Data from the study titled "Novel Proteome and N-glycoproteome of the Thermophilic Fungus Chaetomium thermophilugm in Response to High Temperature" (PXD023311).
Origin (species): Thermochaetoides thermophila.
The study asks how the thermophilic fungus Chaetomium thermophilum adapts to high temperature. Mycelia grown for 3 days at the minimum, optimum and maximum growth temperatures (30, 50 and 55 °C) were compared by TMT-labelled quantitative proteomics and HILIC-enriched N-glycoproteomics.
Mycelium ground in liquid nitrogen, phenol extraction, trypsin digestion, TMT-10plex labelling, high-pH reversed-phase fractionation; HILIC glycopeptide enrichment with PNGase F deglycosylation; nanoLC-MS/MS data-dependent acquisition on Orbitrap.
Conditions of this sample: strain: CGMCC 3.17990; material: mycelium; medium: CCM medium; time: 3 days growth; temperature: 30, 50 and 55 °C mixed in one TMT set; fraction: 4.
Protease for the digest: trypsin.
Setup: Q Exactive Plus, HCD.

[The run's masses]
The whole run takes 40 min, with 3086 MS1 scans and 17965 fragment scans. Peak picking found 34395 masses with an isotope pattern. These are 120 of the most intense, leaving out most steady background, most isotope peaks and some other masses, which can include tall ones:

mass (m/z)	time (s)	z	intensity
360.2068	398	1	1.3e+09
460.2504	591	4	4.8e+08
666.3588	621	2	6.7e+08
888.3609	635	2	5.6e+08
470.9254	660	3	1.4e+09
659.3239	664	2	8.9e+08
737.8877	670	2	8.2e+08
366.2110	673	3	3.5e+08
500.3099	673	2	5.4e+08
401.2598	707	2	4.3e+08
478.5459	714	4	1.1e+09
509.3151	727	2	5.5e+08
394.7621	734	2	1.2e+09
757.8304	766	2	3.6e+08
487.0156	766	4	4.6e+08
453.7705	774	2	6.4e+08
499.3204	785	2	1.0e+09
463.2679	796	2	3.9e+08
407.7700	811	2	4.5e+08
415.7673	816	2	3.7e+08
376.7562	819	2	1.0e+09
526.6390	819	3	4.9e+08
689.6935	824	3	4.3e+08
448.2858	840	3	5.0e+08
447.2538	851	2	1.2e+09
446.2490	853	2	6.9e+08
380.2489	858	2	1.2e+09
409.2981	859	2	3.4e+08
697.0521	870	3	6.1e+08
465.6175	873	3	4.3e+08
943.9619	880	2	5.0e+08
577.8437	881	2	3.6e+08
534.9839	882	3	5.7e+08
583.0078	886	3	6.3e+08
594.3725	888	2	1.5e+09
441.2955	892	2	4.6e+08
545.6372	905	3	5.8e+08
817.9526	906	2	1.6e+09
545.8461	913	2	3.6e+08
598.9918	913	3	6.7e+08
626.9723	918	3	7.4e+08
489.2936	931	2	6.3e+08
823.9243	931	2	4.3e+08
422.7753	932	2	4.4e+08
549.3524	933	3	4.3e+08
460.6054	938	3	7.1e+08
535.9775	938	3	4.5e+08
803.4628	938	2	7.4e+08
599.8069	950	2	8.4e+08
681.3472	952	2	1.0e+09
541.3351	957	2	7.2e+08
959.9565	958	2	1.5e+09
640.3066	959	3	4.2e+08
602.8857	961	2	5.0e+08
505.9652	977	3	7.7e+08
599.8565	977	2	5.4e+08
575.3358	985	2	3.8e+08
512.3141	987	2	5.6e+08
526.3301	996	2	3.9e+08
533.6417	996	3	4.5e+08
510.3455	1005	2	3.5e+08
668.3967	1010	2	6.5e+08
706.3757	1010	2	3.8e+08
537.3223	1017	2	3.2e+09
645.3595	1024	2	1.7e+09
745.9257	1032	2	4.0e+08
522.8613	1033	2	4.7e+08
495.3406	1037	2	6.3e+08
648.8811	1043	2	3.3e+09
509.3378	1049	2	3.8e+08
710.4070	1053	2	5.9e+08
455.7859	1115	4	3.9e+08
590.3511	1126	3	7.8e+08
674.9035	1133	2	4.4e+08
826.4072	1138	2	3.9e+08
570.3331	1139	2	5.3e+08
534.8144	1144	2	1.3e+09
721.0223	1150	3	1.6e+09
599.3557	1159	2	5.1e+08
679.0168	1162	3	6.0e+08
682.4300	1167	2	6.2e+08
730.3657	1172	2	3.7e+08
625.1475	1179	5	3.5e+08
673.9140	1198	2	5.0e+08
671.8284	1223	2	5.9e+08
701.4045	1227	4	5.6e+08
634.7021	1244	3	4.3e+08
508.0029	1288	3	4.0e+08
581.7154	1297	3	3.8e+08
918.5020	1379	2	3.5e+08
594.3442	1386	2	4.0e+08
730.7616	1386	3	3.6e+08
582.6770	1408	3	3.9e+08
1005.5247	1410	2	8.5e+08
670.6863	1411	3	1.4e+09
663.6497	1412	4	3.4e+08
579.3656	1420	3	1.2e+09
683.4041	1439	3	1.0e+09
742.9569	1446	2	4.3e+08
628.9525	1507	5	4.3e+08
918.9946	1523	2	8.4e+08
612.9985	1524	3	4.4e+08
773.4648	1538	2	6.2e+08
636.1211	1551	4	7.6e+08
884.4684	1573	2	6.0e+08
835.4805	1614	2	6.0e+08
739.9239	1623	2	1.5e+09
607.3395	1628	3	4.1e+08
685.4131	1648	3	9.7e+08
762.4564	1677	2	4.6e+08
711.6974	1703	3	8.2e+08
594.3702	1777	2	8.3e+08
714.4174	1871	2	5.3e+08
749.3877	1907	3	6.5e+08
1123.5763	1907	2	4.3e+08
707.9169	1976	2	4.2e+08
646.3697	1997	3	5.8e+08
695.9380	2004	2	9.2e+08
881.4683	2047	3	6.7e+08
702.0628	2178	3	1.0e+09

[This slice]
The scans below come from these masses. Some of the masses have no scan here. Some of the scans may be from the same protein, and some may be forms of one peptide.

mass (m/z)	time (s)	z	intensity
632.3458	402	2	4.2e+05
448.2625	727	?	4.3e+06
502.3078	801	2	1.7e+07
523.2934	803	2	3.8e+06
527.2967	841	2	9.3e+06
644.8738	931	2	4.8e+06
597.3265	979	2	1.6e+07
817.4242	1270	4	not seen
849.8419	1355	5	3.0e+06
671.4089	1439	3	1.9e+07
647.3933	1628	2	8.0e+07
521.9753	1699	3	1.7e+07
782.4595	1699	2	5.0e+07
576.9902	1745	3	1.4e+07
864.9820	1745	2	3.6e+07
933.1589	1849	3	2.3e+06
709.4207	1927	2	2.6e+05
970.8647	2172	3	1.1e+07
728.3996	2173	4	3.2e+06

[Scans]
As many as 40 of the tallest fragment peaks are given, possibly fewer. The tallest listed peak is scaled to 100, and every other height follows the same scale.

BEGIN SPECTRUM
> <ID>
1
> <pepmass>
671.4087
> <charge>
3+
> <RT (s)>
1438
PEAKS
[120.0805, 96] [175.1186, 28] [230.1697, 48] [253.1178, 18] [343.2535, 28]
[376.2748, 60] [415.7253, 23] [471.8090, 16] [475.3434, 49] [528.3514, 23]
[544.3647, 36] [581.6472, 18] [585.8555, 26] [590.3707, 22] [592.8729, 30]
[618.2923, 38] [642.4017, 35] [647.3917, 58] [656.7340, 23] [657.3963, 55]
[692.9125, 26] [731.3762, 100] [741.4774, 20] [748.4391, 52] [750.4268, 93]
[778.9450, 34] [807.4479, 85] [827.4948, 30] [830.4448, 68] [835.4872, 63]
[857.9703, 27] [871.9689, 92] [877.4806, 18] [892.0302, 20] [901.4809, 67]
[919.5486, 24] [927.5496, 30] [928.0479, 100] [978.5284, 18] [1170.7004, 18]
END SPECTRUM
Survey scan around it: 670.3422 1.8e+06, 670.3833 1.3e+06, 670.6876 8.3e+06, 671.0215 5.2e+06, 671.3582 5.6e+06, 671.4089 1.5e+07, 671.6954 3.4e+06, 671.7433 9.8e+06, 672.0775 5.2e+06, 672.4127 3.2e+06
Ions assigned: 175.1186 [y1+]; 1170.7004 [y8+]; 585.8555 [y8++]; 778.9450 [y12++]; 835.4872 [y13++]; 343.2535 [b1+]; 642.4017 [b4+]; 827.4948 [b11++]; 919.5486 [b13++]; 230.1697 [cleaved tag]
Candidates, best first:
1) [TMT6plex]-ILGEVTPEK[TMT6plex]VEIAR [0.99]
Likely interfering peptide: [TMT6plex]-DDGTIVAMTETGDVK[TMT6plex] (3+, m/z 670.69): 376.2748 [y1+]; 475.3434 [y2+]; 590.3707 [y3+]; 618.2923 [b4+]; 647.3917 [y4+]; 731.3762 [b5+]; 748.4391 [y5+]; 830.4448 [b6+]; 877.4806 [y6+]; 901.4809 [b7+]; 978.5284 [y7+]

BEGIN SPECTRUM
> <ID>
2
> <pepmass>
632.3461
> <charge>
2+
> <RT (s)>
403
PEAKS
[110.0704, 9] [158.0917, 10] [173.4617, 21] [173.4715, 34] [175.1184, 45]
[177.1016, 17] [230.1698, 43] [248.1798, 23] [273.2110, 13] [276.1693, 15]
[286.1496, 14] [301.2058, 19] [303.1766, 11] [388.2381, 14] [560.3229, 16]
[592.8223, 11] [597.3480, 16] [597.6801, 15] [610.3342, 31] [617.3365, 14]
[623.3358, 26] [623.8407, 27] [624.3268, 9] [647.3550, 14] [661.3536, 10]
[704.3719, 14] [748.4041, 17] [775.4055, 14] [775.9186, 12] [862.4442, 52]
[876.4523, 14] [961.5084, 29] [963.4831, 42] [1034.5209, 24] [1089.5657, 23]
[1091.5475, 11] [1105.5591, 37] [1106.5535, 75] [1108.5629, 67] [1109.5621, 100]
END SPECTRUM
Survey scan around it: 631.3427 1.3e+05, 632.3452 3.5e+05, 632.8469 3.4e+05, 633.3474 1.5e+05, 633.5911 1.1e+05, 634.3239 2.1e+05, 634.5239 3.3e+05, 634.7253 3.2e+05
Ions assigned: 175.1184 [y1+]; 303.1766 [y2+]; 617.3365 [y5+]; 704.3719 [y6+]; 775.4055 [y7+]; 876.4523 [y8+]; 963.4831 [y9+]; 301.2058 [b1+]; 388.2381 [b2+]; 560.3229 [b4+]; 647.3550 [b5+]; 748.4041 [b6+]; 862.4442 [b7+]; 961.5084 [b8+]; 1089.5657 [b9+]; 158.0917 [y1-NH3+]; 286.1496 [y2-NH3+]; 273.2110 [a1+]; 623.3358 [precursor-H2O++]; 230.1698 [cleaved tag]; 623.8407 [precursor-H2O++ iso1]
Candidates, best first:
1) [TMT6plex]-ASTASTNVQR [0.99]

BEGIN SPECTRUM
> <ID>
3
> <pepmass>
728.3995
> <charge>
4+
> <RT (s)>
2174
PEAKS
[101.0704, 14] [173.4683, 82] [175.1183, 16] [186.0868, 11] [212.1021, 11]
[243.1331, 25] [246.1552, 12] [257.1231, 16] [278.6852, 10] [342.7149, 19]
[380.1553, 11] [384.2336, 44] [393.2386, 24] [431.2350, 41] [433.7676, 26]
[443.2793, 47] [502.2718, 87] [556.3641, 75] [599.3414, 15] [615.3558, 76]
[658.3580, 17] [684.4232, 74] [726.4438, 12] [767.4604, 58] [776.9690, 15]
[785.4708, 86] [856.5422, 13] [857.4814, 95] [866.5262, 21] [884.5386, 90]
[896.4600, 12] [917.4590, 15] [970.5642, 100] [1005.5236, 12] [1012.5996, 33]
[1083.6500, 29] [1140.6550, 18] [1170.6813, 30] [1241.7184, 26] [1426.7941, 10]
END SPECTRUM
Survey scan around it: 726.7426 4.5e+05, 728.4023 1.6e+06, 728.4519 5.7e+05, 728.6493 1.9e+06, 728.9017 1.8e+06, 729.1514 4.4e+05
Ions assigned: 175.1183 [y1+]; 246.1552 [y2+]; 431.2350 [y4+]; 502.2718 [y5+]; 615.3558 [y6+]; 857.4814 [y8+]; 970.5642 [y9+]; 1083.6500 [y10+]; 1170.6813 [y11+]; 1241.7184 [y12+]; 1426.7941 [y14+]; 443.2793 [b2+]; 556.3641 [b3+]; 684.4232 [b4+]; 785.4708 [b5+]; 884.5386 [b6+]; 1012.5996 [b7+]; 1140.6550 [b8+]; 767.4604 [b5-H2O+]; 866.5262 [b6-H2O+]; 856.5422 [a6+]; 186.0868 [internal-QG]; 243.1331 [internal-IE]; 257.1231 [internal-QQ]; 101.0704 [Q immonium]
Candidates, best first:
1) [TMT6plex]-NVLQTVQQGTADGQASIIELLANAAR [0.99]

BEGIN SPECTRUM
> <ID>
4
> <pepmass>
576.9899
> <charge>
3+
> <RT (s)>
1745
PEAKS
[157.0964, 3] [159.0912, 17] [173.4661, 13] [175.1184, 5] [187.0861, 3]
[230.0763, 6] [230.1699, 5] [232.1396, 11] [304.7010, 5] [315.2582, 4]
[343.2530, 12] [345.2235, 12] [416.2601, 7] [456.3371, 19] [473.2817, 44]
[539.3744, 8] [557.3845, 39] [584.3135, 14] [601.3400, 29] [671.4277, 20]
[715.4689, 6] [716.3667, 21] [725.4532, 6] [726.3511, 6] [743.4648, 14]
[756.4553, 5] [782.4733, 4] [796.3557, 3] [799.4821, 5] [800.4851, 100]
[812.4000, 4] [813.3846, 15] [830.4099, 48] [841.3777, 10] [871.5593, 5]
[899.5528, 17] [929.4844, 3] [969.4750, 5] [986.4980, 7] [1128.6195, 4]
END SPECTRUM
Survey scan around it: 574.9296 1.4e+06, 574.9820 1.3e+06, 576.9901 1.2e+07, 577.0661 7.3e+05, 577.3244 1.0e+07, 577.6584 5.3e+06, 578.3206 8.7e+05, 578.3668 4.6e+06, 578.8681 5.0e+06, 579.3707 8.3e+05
Ions assigned: 175.1184 [y1+]; 232.1396 [y2+]; 345.2235 [y3+]; 416.2601 [y4+]; 473.2817 [y5+]; 601.3400 [y6+]; 716.3667 [y7+]; 830.4099 [y8+]; 929.4844 [y9+]; 986.4980 [y10+]; 343.2530 [b1+]; 456.3371 [b2+]; 557.3845 [b3+]; 743.4648 [b4+]; 800.4851 [b5+]; 899.5528 [b6+]; 1128.6195 [b8+]; 584.3135 [y6-NH3+]; 812.4000 [y8-H2O+]; 813.3846 [y8-NH3+]; 969.4750 [y10-NH3+]; 539.3744 [b3-H2O+]; 725.4532 [b4-H2O+]; 782.4733 [b5-H2O+]; 315.2582 [a1+]; 715.4689 [a4+]; 871.5593 [a6+]; 157.0964 [internal-GV]; 230.0763 [internal-ND]; 159.0912 [W immonium]; 230.1699 [cleaved tag]
Candidates, best first:
1) [TMT6plex]-ILTWGVNDQGALGR [0.99]

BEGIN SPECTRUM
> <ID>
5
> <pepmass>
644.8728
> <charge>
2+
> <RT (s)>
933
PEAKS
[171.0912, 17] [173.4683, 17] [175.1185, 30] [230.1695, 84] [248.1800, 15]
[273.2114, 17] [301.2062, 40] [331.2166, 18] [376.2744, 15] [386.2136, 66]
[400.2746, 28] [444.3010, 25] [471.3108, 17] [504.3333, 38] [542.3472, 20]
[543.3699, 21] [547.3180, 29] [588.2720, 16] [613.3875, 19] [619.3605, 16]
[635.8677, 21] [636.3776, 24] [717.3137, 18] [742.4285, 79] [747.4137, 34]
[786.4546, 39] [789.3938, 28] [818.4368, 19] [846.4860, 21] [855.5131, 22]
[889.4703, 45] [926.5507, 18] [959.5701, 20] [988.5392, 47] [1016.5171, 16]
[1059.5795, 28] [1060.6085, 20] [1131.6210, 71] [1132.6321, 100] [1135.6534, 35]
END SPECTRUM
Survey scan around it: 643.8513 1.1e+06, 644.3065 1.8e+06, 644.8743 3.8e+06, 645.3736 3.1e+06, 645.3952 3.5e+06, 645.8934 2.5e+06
Ions assigned: 175.1185 [y1+]; 547.3180 [y5+]; 818.4368 [y8+]; 889.4703 [y9+]; 988.5392 [y10+]; 301.2062 [b1+]; 400.2746 [b2+]; 471.3108 [b3+]; 542.3472 [b4+]; 613.3875 [b5+]; 742.4285 [b6+]; 855.5131 [b7+]; 926.5507 [b8+]; 273.2114 [a1+]; 635.8677 [precursor-H2O++]; 230.1695 [cleaved tag]
Candidates, best first:
1) [TMT6plex]-AVAAAEIATSR [0.99]

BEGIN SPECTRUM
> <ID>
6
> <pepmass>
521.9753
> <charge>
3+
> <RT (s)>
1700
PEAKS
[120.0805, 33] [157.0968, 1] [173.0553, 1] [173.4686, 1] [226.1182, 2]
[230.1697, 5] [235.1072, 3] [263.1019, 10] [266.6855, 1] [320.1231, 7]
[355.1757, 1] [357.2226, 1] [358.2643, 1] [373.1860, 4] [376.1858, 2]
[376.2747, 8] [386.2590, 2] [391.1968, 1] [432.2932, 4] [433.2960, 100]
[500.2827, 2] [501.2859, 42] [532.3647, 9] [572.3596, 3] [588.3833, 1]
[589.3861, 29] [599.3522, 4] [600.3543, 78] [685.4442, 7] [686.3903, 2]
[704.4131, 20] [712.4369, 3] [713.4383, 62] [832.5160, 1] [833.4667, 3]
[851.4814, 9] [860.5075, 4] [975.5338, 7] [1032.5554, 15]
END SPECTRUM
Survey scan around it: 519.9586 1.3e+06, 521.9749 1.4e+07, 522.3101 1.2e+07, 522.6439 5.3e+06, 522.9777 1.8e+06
Ions assigned: 376.2747 [y1+]; 433.2960 [y2+]; 532.3647 [y3+]; 266.6855 [y3++]; 589.3861 [y4+]; 704.4131 [y5+]; 851.4814 [y6+]; 386.2590 [b2+]; 501.2859 [b3+]; 600.3543 [b4+]; 713.4383 [b5+]; 860.5075 [b6+]; 975.5338 [b7+]; 1032.5554 [b8+]; 572.3596 [y4-NH3+]; 833.4667 [y6-H2O+]; 358.2643 [a2+]; 685.4442 [a5+]; 832.5160 [a6+]; 157.0968 [internal-GV]; 173.0553 [internal-DG]; 235.1072 [internal-FD-CO]; 263.1019 [internal-FD]; 320.1231 [internal-FDG]; 376.1858 [internal-IFD]; 120.0805 [F immonium]; 230.1697 [cleaved tag]
Candidates, best first:
1) [TMT6plex]-GVDVIFDGVGK[TMT6plex] [0.99]

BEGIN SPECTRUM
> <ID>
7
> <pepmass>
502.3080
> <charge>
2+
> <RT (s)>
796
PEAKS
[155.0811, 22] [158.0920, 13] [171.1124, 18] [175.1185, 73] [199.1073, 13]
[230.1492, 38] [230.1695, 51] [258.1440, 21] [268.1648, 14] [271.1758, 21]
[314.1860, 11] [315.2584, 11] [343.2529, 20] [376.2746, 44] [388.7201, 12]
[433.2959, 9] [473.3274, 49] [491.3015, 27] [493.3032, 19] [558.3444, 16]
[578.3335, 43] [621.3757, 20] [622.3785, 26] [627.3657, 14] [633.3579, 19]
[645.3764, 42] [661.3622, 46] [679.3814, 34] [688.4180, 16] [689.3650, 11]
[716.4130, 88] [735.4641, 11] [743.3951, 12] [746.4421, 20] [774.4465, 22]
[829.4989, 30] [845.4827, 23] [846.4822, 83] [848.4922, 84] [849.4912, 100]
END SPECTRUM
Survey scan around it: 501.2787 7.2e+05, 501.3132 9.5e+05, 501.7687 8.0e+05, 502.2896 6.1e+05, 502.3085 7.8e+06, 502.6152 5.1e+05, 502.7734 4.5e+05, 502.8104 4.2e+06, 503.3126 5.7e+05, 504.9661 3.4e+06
Ions assigned: 175.1185 [y1+]; 661.3622 [y6+]; 343.2529 [b1+]; 558.3444 [b3+]; 645.3764 [b4+]; 716.4130 [b5+]; 829.4989 [b6+]; 158.0920 [y1-NH3+]; 271.1758 [y2-NH3+]; 627.3657 [b4-H2O+]; 315.2584 [a1+]; 688.4180 [a5+]; 493.3032 [precursor-H2O++]; 230.1695 [cleaved tag]
Candidates, best first:
1) [TMT6plex]-LSQSALR [0.60]
2) [TMT6plex]-ISQSAIR [0.15]

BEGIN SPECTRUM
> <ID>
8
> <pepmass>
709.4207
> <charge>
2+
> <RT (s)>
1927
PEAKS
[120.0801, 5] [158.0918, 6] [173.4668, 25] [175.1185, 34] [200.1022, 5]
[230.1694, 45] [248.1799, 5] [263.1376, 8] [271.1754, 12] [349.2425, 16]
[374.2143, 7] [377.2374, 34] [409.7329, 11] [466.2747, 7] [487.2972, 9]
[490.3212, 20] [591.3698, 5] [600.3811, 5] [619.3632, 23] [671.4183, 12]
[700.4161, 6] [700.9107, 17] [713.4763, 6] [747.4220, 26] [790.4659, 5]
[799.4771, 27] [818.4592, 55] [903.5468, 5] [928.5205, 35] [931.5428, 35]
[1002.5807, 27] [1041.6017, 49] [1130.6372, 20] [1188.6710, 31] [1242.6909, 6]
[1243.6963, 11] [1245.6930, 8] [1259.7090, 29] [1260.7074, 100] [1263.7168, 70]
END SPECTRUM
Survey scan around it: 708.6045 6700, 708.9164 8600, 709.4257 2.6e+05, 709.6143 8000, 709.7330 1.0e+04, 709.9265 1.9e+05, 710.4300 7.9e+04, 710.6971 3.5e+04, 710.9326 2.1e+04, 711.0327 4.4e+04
Ions assigned: 175.1185 [y1+]; 487.2972 [y4+]; 600.3811 [y5+]; 671.4183 [y6+]; 799.4771 [y7+]; 928.5205 [y8+]; 1041.6017 [y9+]; 377.2374 [b1+]; 490.3212 [b2+]; 619.3632 [b3+]; 747.4220 [b4+]; 818.4592 [b5+]; 931.5428 [b6+]; 1002.5807 [b7+]; 1130.6372 [b8+]; 158.0918 [y1-NH3+]; 271.1754 [y2-NH3+]; 349.2425 [a1+]; 591.3698 [a3+]; 790.4659 [a5+]; 903.5468 [a6+]; 700.4161 [precursor-H2O++]; 700.9107 [precursor-NH3++]; 200.1022 [internal-QA]; 120.0801 [F immonium]; 230.1694 [cleaved tag]
Candidates, best first:
1) [TMT6plex]-FLEQAIAQIR [0.99]

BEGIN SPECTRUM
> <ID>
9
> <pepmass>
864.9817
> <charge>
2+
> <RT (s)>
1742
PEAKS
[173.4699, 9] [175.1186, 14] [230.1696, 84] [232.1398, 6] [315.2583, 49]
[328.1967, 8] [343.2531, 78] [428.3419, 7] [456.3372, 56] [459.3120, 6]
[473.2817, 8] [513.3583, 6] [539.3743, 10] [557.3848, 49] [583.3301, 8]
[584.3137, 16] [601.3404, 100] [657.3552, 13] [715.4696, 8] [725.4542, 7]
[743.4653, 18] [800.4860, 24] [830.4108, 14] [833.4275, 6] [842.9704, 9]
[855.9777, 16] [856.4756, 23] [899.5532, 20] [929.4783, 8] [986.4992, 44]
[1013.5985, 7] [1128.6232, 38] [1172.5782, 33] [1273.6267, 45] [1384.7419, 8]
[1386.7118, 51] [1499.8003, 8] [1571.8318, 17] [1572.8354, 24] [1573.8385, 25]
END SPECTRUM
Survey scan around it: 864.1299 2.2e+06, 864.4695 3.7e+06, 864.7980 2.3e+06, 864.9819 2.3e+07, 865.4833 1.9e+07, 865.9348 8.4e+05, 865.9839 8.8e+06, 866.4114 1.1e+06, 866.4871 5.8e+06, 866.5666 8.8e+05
The same neutral mass as scan 4, in a different charge state and at about the same time. Shared peaks include scan 4's b8+, y1+, y2+, y5+, y6+, y8+, y9+ and y10+.
Ions assigned: 175.1186 [y1+]; 232.1398 [y2+]; 473.2817 [y5+]; 601.3404 [y6+]; 830.4108 [y8+]; 929.4783 [y9+]; 986.4992 [y10+]; 1172.5782 [y11+]; 1273.6267 [y12+]; 1386.7118 [y13+]; 343.2531 [b1+]; 456.3372 [b2+]; 557.3848 [b3+]; 743.4653 [b4+]; 800.4860 [b5+]; 899.5532 [b6+]; 1013.5985 [b7+]; 1128.6232 [b8+]; 1384.7419 [b11+]; 328.1967 [y3-NH3+]; 584.3137 [y6-NH3+]; 539.3743 [b3-H2O+]; 725.4542 [b4-H2O+]; 315.2583 [a1+]; 428.3419 [a2+]; 715.4696 [a4+]; 855.9777 [precursor-H2O++]; 856.4756 [precursor-NH3++]; 230.1696 [cleaved tag]
Candidates, best first:
1) [TMT6plex]-ILTWGVNDQGALGR [0.99]

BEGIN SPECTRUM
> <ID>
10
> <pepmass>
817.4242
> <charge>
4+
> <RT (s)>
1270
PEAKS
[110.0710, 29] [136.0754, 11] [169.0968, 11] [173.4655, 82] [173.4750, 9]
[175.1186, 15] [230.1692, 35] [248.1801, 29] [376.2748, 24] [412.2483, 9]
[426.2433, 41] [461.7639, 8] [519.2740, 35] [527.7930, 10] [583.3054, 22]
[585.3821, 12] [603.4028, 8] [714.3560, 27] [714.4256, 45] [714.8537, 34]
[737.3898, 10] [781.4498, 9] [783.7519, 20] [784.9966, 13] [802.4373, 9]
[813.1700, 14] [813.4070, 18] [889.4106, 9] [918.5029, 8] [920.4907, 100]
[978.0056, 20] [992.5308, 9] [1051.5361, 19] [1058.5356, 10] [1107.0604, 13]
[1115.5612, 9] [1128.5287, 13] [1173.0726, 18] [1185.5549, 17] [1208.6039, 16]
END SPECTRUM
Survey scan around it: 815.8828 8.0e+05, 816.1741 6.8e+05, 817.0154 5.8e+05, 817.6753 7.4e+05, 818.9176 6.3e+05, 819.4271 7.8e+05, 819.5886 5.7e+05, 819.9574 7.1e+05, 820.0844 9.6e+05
Ions assigned: 175.1186 [y1+]; 1128.5287 [y11+]; 1185.5549 [y12+]; 920.4907 [y16++]; 978.0056 [y17++]; 1051.5361 [y18++]; 1115.5612 [y19++]; 1173.0726 [y20++]; 1208.6039 [y21++]; 585.3821 [b3+]; 714.4256 [b4+]; 426.2433 [b5++]; 461.7639 [b6++]; 519.2740 [b7++]; 583.3054 [b8++]; 714.3560 [b10++]; 813.4070 [b12++]; 1107.0604 [y19-NH3++]; 813.1700 [precursor-NH3++++]; 110.0710 [H immonium]; 230.1692 [cleaved tag]; 714.8537 [b10++ iso1]
Candidates, best first:
1) [TMT6plex]-LLEEHADQFDPTK[TMT6plex]VGPEGGEEVQGAR [0.90]

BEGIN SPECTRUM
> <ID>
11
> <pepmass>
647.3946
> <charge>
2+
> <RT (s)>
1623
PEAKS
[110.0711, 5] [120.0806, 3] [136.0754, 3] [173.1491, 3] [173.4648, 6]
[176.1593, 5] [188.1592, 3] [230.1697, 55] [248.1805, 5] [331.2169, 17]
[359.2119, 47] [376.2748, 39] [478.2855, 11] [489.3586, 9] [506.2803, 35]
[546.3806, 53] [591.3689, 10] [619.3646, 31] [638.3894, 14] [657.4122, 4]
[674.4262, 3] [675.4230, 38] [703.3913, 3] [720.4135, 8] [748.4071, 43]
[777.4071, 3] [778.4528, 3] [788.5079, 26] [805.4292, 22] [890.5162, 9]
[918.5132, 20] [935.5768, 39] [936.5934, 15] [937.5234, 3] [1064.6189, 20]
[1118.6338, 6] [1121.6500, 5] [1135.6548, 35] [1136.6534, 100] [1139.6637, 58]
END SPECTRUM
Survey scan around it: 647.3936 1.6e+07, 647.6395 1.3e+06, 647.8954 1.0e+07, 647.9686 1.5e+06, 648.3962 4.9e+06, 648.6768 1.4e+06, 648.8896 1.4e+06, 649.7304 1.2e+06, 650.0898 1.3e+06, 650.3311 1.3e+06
Ions assigned: 376.2748 [y1+]; 489.3586 [y2+]; 546.3806 [y3+]; 675.4230 [y4+]; 788.5079 [y5+]; 935.5768 [y6+]; 359.2119 [b1+]; 506.2803 [b2+]; 619.3646 [b3+]; 748.4071 [b4+]; 805.4292 [b5+]; 918.5132 [b6+]; 657.4122 [y4-H2O+]; 331.2169 [a1+]; 478.2855 [a2+]; 591.3689 [a3+]; 720.4135 [a4+]; 890.5162 [a6+]; 638.3894 [precursor-H2O++]; 120.0806 [F immonium]; 230.1697 [cleaved tag]
Candidates, best first:
1) [TMT6plex]-EFLEGLK[TMT6plex] [0.99]

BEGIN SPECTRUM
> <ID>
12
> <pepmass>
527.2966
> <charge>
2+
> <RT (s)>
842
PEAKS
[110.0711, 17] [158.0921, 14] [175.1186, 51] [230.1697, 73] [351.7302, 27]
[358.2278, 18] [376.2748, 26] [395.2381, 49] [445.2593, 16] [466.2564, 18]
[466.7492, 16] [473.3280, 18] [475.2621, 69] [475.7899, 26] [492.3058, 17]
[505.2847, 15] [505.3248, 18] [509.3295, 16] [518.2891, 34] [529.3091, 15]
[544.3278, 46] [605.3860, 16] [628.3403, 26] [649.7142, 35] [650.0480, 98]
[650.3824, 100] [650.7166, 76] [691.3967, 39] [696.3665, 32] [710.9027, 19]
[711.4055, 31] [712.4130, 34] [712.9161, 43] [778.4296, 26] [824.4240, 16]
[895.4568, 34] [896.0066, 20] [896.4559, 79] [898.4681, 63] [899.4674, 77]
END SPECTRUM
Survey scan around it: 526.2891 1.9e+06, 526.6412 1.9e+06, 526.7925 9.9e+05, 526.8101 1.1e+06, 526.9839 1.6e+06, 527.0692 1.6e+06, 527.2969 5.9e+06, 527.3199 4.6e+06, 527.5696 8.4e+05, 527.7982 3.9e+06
Ions assigned: 175.1186 [y1+]; 696.3665 [y6+]; 358.2278 [b1+]; 445.2593 [b2+]; 544.3278 [b3+]; 691.3967 [b4+]; 778.4296 [b5+]; 158.0921 [y1-NH3+]; 518.2891 [precursor-H2O++]; 230.1697 [cleaved tag]
Candidates, best first:
1) [TMT6plex]-QSVFSTR [0.99]

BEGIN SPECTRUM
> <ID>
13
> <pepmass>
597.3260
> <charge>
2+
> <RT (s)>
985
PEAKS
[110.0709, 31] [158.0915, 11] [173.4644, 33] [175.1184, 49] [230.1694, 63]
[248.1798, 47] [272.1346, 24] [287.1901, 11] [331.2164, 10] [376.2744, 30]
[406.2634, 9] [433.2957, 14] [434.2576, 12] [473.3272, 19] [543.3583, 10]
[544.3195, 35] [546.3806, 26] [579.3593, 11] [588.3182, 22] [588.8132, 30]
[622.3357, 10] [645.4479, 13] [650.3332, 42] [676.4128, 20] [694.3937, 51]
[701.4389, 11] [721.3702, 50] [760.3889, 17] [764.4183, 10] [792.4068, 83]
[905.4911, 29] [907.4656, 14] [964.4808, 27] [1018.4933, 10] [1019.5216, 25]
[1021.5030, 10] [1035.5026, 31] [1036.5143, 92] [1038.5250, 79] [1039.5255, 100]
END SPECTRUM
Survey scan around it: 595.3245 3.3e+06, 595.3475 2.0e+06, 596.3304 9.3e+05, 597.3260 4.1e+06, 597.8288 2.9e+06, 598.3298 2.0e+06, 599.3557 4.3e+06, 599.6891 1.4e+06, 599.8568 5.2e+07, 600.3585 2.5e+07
Ions assigned: 175.1184 [y1+]; 544.3195 [y5+]; 760.3889 [y7+]; 907.4656 [y8+]; 287.1901 [b1+]; 434.2576 [b2+]; 650.3332 [b4+]; 721.3702 [b5+]; 792.4068 [b6+]; 905.4911 [b7+]; 158.0915 [y1-NH3+]; 272.1346 [y2-NH3+]; 406.2634 [a2+]; 622.3357 [a4+]; 588.3182 [precursor-H2O++]; 588.8132 [precursor-NH3++]; 230.1694 [cleaved tag]
Candidates, best first:
1) [TMT6plex]-GFSEAALNR [0.99]

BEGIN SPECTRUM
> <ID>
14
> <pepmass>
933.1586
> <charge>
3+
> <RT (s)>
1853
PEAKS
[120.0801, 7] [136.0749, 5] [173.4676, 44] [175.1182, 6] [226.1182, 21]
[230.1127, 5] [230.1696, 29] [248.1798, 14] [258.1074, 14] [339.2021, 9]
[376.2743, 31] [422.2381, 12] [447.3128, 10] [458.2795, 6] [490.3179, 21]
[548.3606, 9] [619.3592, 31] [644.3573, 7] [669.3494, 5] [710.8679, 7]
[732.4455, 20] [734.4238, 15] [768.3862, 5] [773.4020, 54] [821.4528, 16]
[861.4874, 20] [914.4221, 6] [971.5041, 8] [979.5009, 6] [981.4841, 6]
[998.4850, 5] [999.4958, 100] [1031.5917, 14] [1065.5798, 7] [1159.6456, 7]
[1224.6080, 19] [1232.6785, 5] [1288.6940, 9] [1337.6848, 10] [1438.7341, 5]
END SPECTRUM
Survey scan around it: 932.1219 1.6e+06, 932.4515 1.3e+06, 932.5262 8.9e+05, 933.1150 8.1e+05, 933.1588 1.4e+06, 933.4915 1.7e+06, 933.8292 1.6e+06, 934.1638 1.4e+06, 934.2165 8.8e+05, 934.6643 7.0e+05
Ions assigned: 376.2743 [y1+]; 490.3179 [y2+]; 619.3592 [y3+]; 732.4455 [y4+]; 861.4874 [y5+]; 1031.5917 [y7+]; 1159.6456 [y8+]; 1288.6940 [y9+]; 458.2795 [b2+]; 644.3573 [b3+]; 773.4020 [b4+]; 999.4958 [b6+]; 1224.6080 [b8+]; 1337.6848 [b9+]; 1438.7341 [b10+]; 422.2381 [y5-H2O++]; 981.4841 [b6-H2O+]; 971.5041 [a6+]; 226.1182 [internal-PQ]; 230.1127 [internal-EQ-CO]; 258.1074 [internal-EQ]; 339.2021 [internal-PQL]; 230.1696 [cleaved tag]
Candidates, best first:
1) [TMT6plex]-VEWEPEPQLTAEQVAELENK[TMT6plex] [0.99]

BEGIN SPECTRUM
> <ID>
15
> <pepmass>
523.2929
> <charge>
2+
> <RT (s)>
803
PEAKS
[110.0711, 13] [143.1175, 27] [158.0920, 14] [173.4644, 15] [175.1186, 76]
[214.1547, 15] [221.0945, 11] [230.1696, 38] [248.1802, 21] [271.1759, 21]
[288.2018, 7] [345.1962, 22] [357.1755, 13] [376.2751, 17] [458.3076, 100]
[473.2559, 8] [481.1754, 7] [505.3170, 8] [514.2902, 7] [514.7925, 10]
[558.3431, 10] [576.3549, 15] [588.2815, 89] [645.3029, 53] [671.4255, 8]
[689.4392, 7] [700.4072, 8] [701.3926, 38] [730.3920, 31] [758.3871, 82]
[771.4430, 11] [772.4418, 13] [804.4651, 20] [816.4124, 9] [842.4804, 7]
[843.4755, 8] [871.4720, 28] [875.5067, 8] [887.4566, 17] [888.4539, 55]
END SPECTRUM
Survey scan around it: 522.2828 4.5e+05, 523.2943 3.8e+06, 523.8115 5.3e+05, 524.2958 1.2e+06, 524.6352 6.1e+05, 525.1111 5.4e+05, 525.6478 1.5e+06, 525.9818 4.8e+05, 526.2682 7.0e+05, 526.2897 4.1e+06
Ions assigned: 175.1186 [y1+]; 288.2018 [y2+]; 458.3076 [y4+]; 701.3926 [y6+]; 345.1962 [b1+]; 473.2559 [b2+]; 588.2815 [b3+]; 645.3029 [b4+]; 758.3871 [b5+]; 871.4720 [b6+]; 158.0920 [y1-NH3+]; 271.1759 [y2-NH3+]; 730.3920 [a5+]; 843.4755 [a6+]; 514.2902 [precursor-H2O++]; 230.1696 [cleaved tag]
Candidates, best first:
1) [TMT6plex]-DQDGILR [0.99]

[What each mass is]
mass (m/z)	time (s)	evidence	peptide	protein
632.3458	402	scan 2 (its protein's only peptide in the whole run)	[TMT6plex]-ASTASTNVQR	Chromatin modification-related protein (G0SBJ1) (rests on one peptide)
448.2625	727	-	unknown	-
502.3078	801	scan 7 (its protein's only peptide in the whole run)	[TMT6plex]-LSQSALR (uncertain)	Uncharacterized protein (G0S6U1), if the peptide is right (rests on one peptide)
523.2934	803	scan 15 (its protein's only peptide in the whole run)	[TMT6plex]-DQDGILR	Decapping nuclease (G0SE00) (rests on one peptide)
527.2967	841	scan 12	[TMT6plex]-QSVFSTR	DNA replication licensing factor MCM5 (G0S7R5)
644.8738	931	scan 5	[TMT6plex]-AVAAAEIATSR	Putative regulator of chromosome condensation protein (G0S954)
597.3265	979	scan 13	[TMT6plex]-GFSEAALNR	DNA replication licensing factor MCM5 (G0S7R5)
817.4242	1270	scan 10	[TMT6plex]-LLEEHADQFDPTK[TMT6plex]VGPEGGEEVQGAR	NADH-ubiquinone oxidoreductase-like protein (G0S8H4)
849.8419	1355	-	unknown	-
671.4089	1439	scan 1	[TMT6plex]-ILGEVTPEK[TMT6plex]VEIAR	GMP synthase [glutamine-hydrolyzing] (G0S7K1)
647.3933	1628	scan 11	[TMT6plex]-EFLEGLK[TMT6plex]	GMP synthase [glutamine-hydrolyzing] (G0S7K1)
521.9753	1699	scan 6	[TMT6plex]-GVDVIFDGVGK[TMT6plex]	Probable quinone oxidoreductase (G0S805)
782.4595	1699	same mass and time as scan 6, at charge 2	[TMT6plex]-GVDVIFDGVGK[TMT6plex]	Probable quinone oxidoreductase (G0S805)
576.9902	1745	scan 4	[TMT6plex]-ILTWGVNDQGALGR	Putative regulator of chromosome condensation protein (G0S954)
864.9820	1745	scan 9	[TMT6plex]-ILTWGVNDQGALGR	Putative regulator of chromosome condensation protein (G0S954)
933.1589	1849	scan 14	[TMT6plex]-VEWEPEPQLTAEQVAELENK[TMT6plex]	NADH-ubiquinone oxidoreductase-like protein (G0S8H4)
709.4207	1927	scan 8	[TMT6plex]-FLEQAIAQIR	GMP synthase [glutamine-hydrolyzing] (G0S7K1)
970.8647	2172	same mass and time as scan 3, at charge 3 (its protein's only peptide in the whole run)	[TMT6plex]-NVLQTVQQGTADGQASIIELLANAAR	Large ribosomal subunit protein mL50 (G0S991) (rests on one peptide)
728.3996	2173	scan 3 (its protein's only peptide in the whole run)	[TMT6plex]-NVLQTVQQGTADGQASIIELLANAAR	Large ribosomal subunit protein mL50 (G0S991) (rests on one peptide)

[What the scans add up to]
- Scans 1, 8 and 11: 3 peptides of GMP synthase [glutamine-hydrolyzing] (CTHT_0036600, G0S7K1, Chaetomium thermophilum). These scans cover residues 210-219, 291-297 and 425-438 of its 538 residues.
- Scans 4, 5 and 9: 2 peptides of Putative regulator of chromosome condensation protein (CTHT_0044600, G0S954, Chaetomium thermophilum). These scans cover residues 60-70 and 253-266 of its 623 residues.
- Scans 10 and 14: 2 peptides of NADH-ubiquinone oxidoreductase-like protein (CTHT_0029890, G0S8H4, Chaetomium thermophilum). These scans cover residues 102-127 and 194-213 of its 261 residues.
- Scans 12 and 13: 2 peptides of DNA replication licensing factor MCM5 (CTHT_0028550, G0S7R5, Chaetomium thermophilum). These scans cover residues 4-10 and 669-677 of its 702 residues.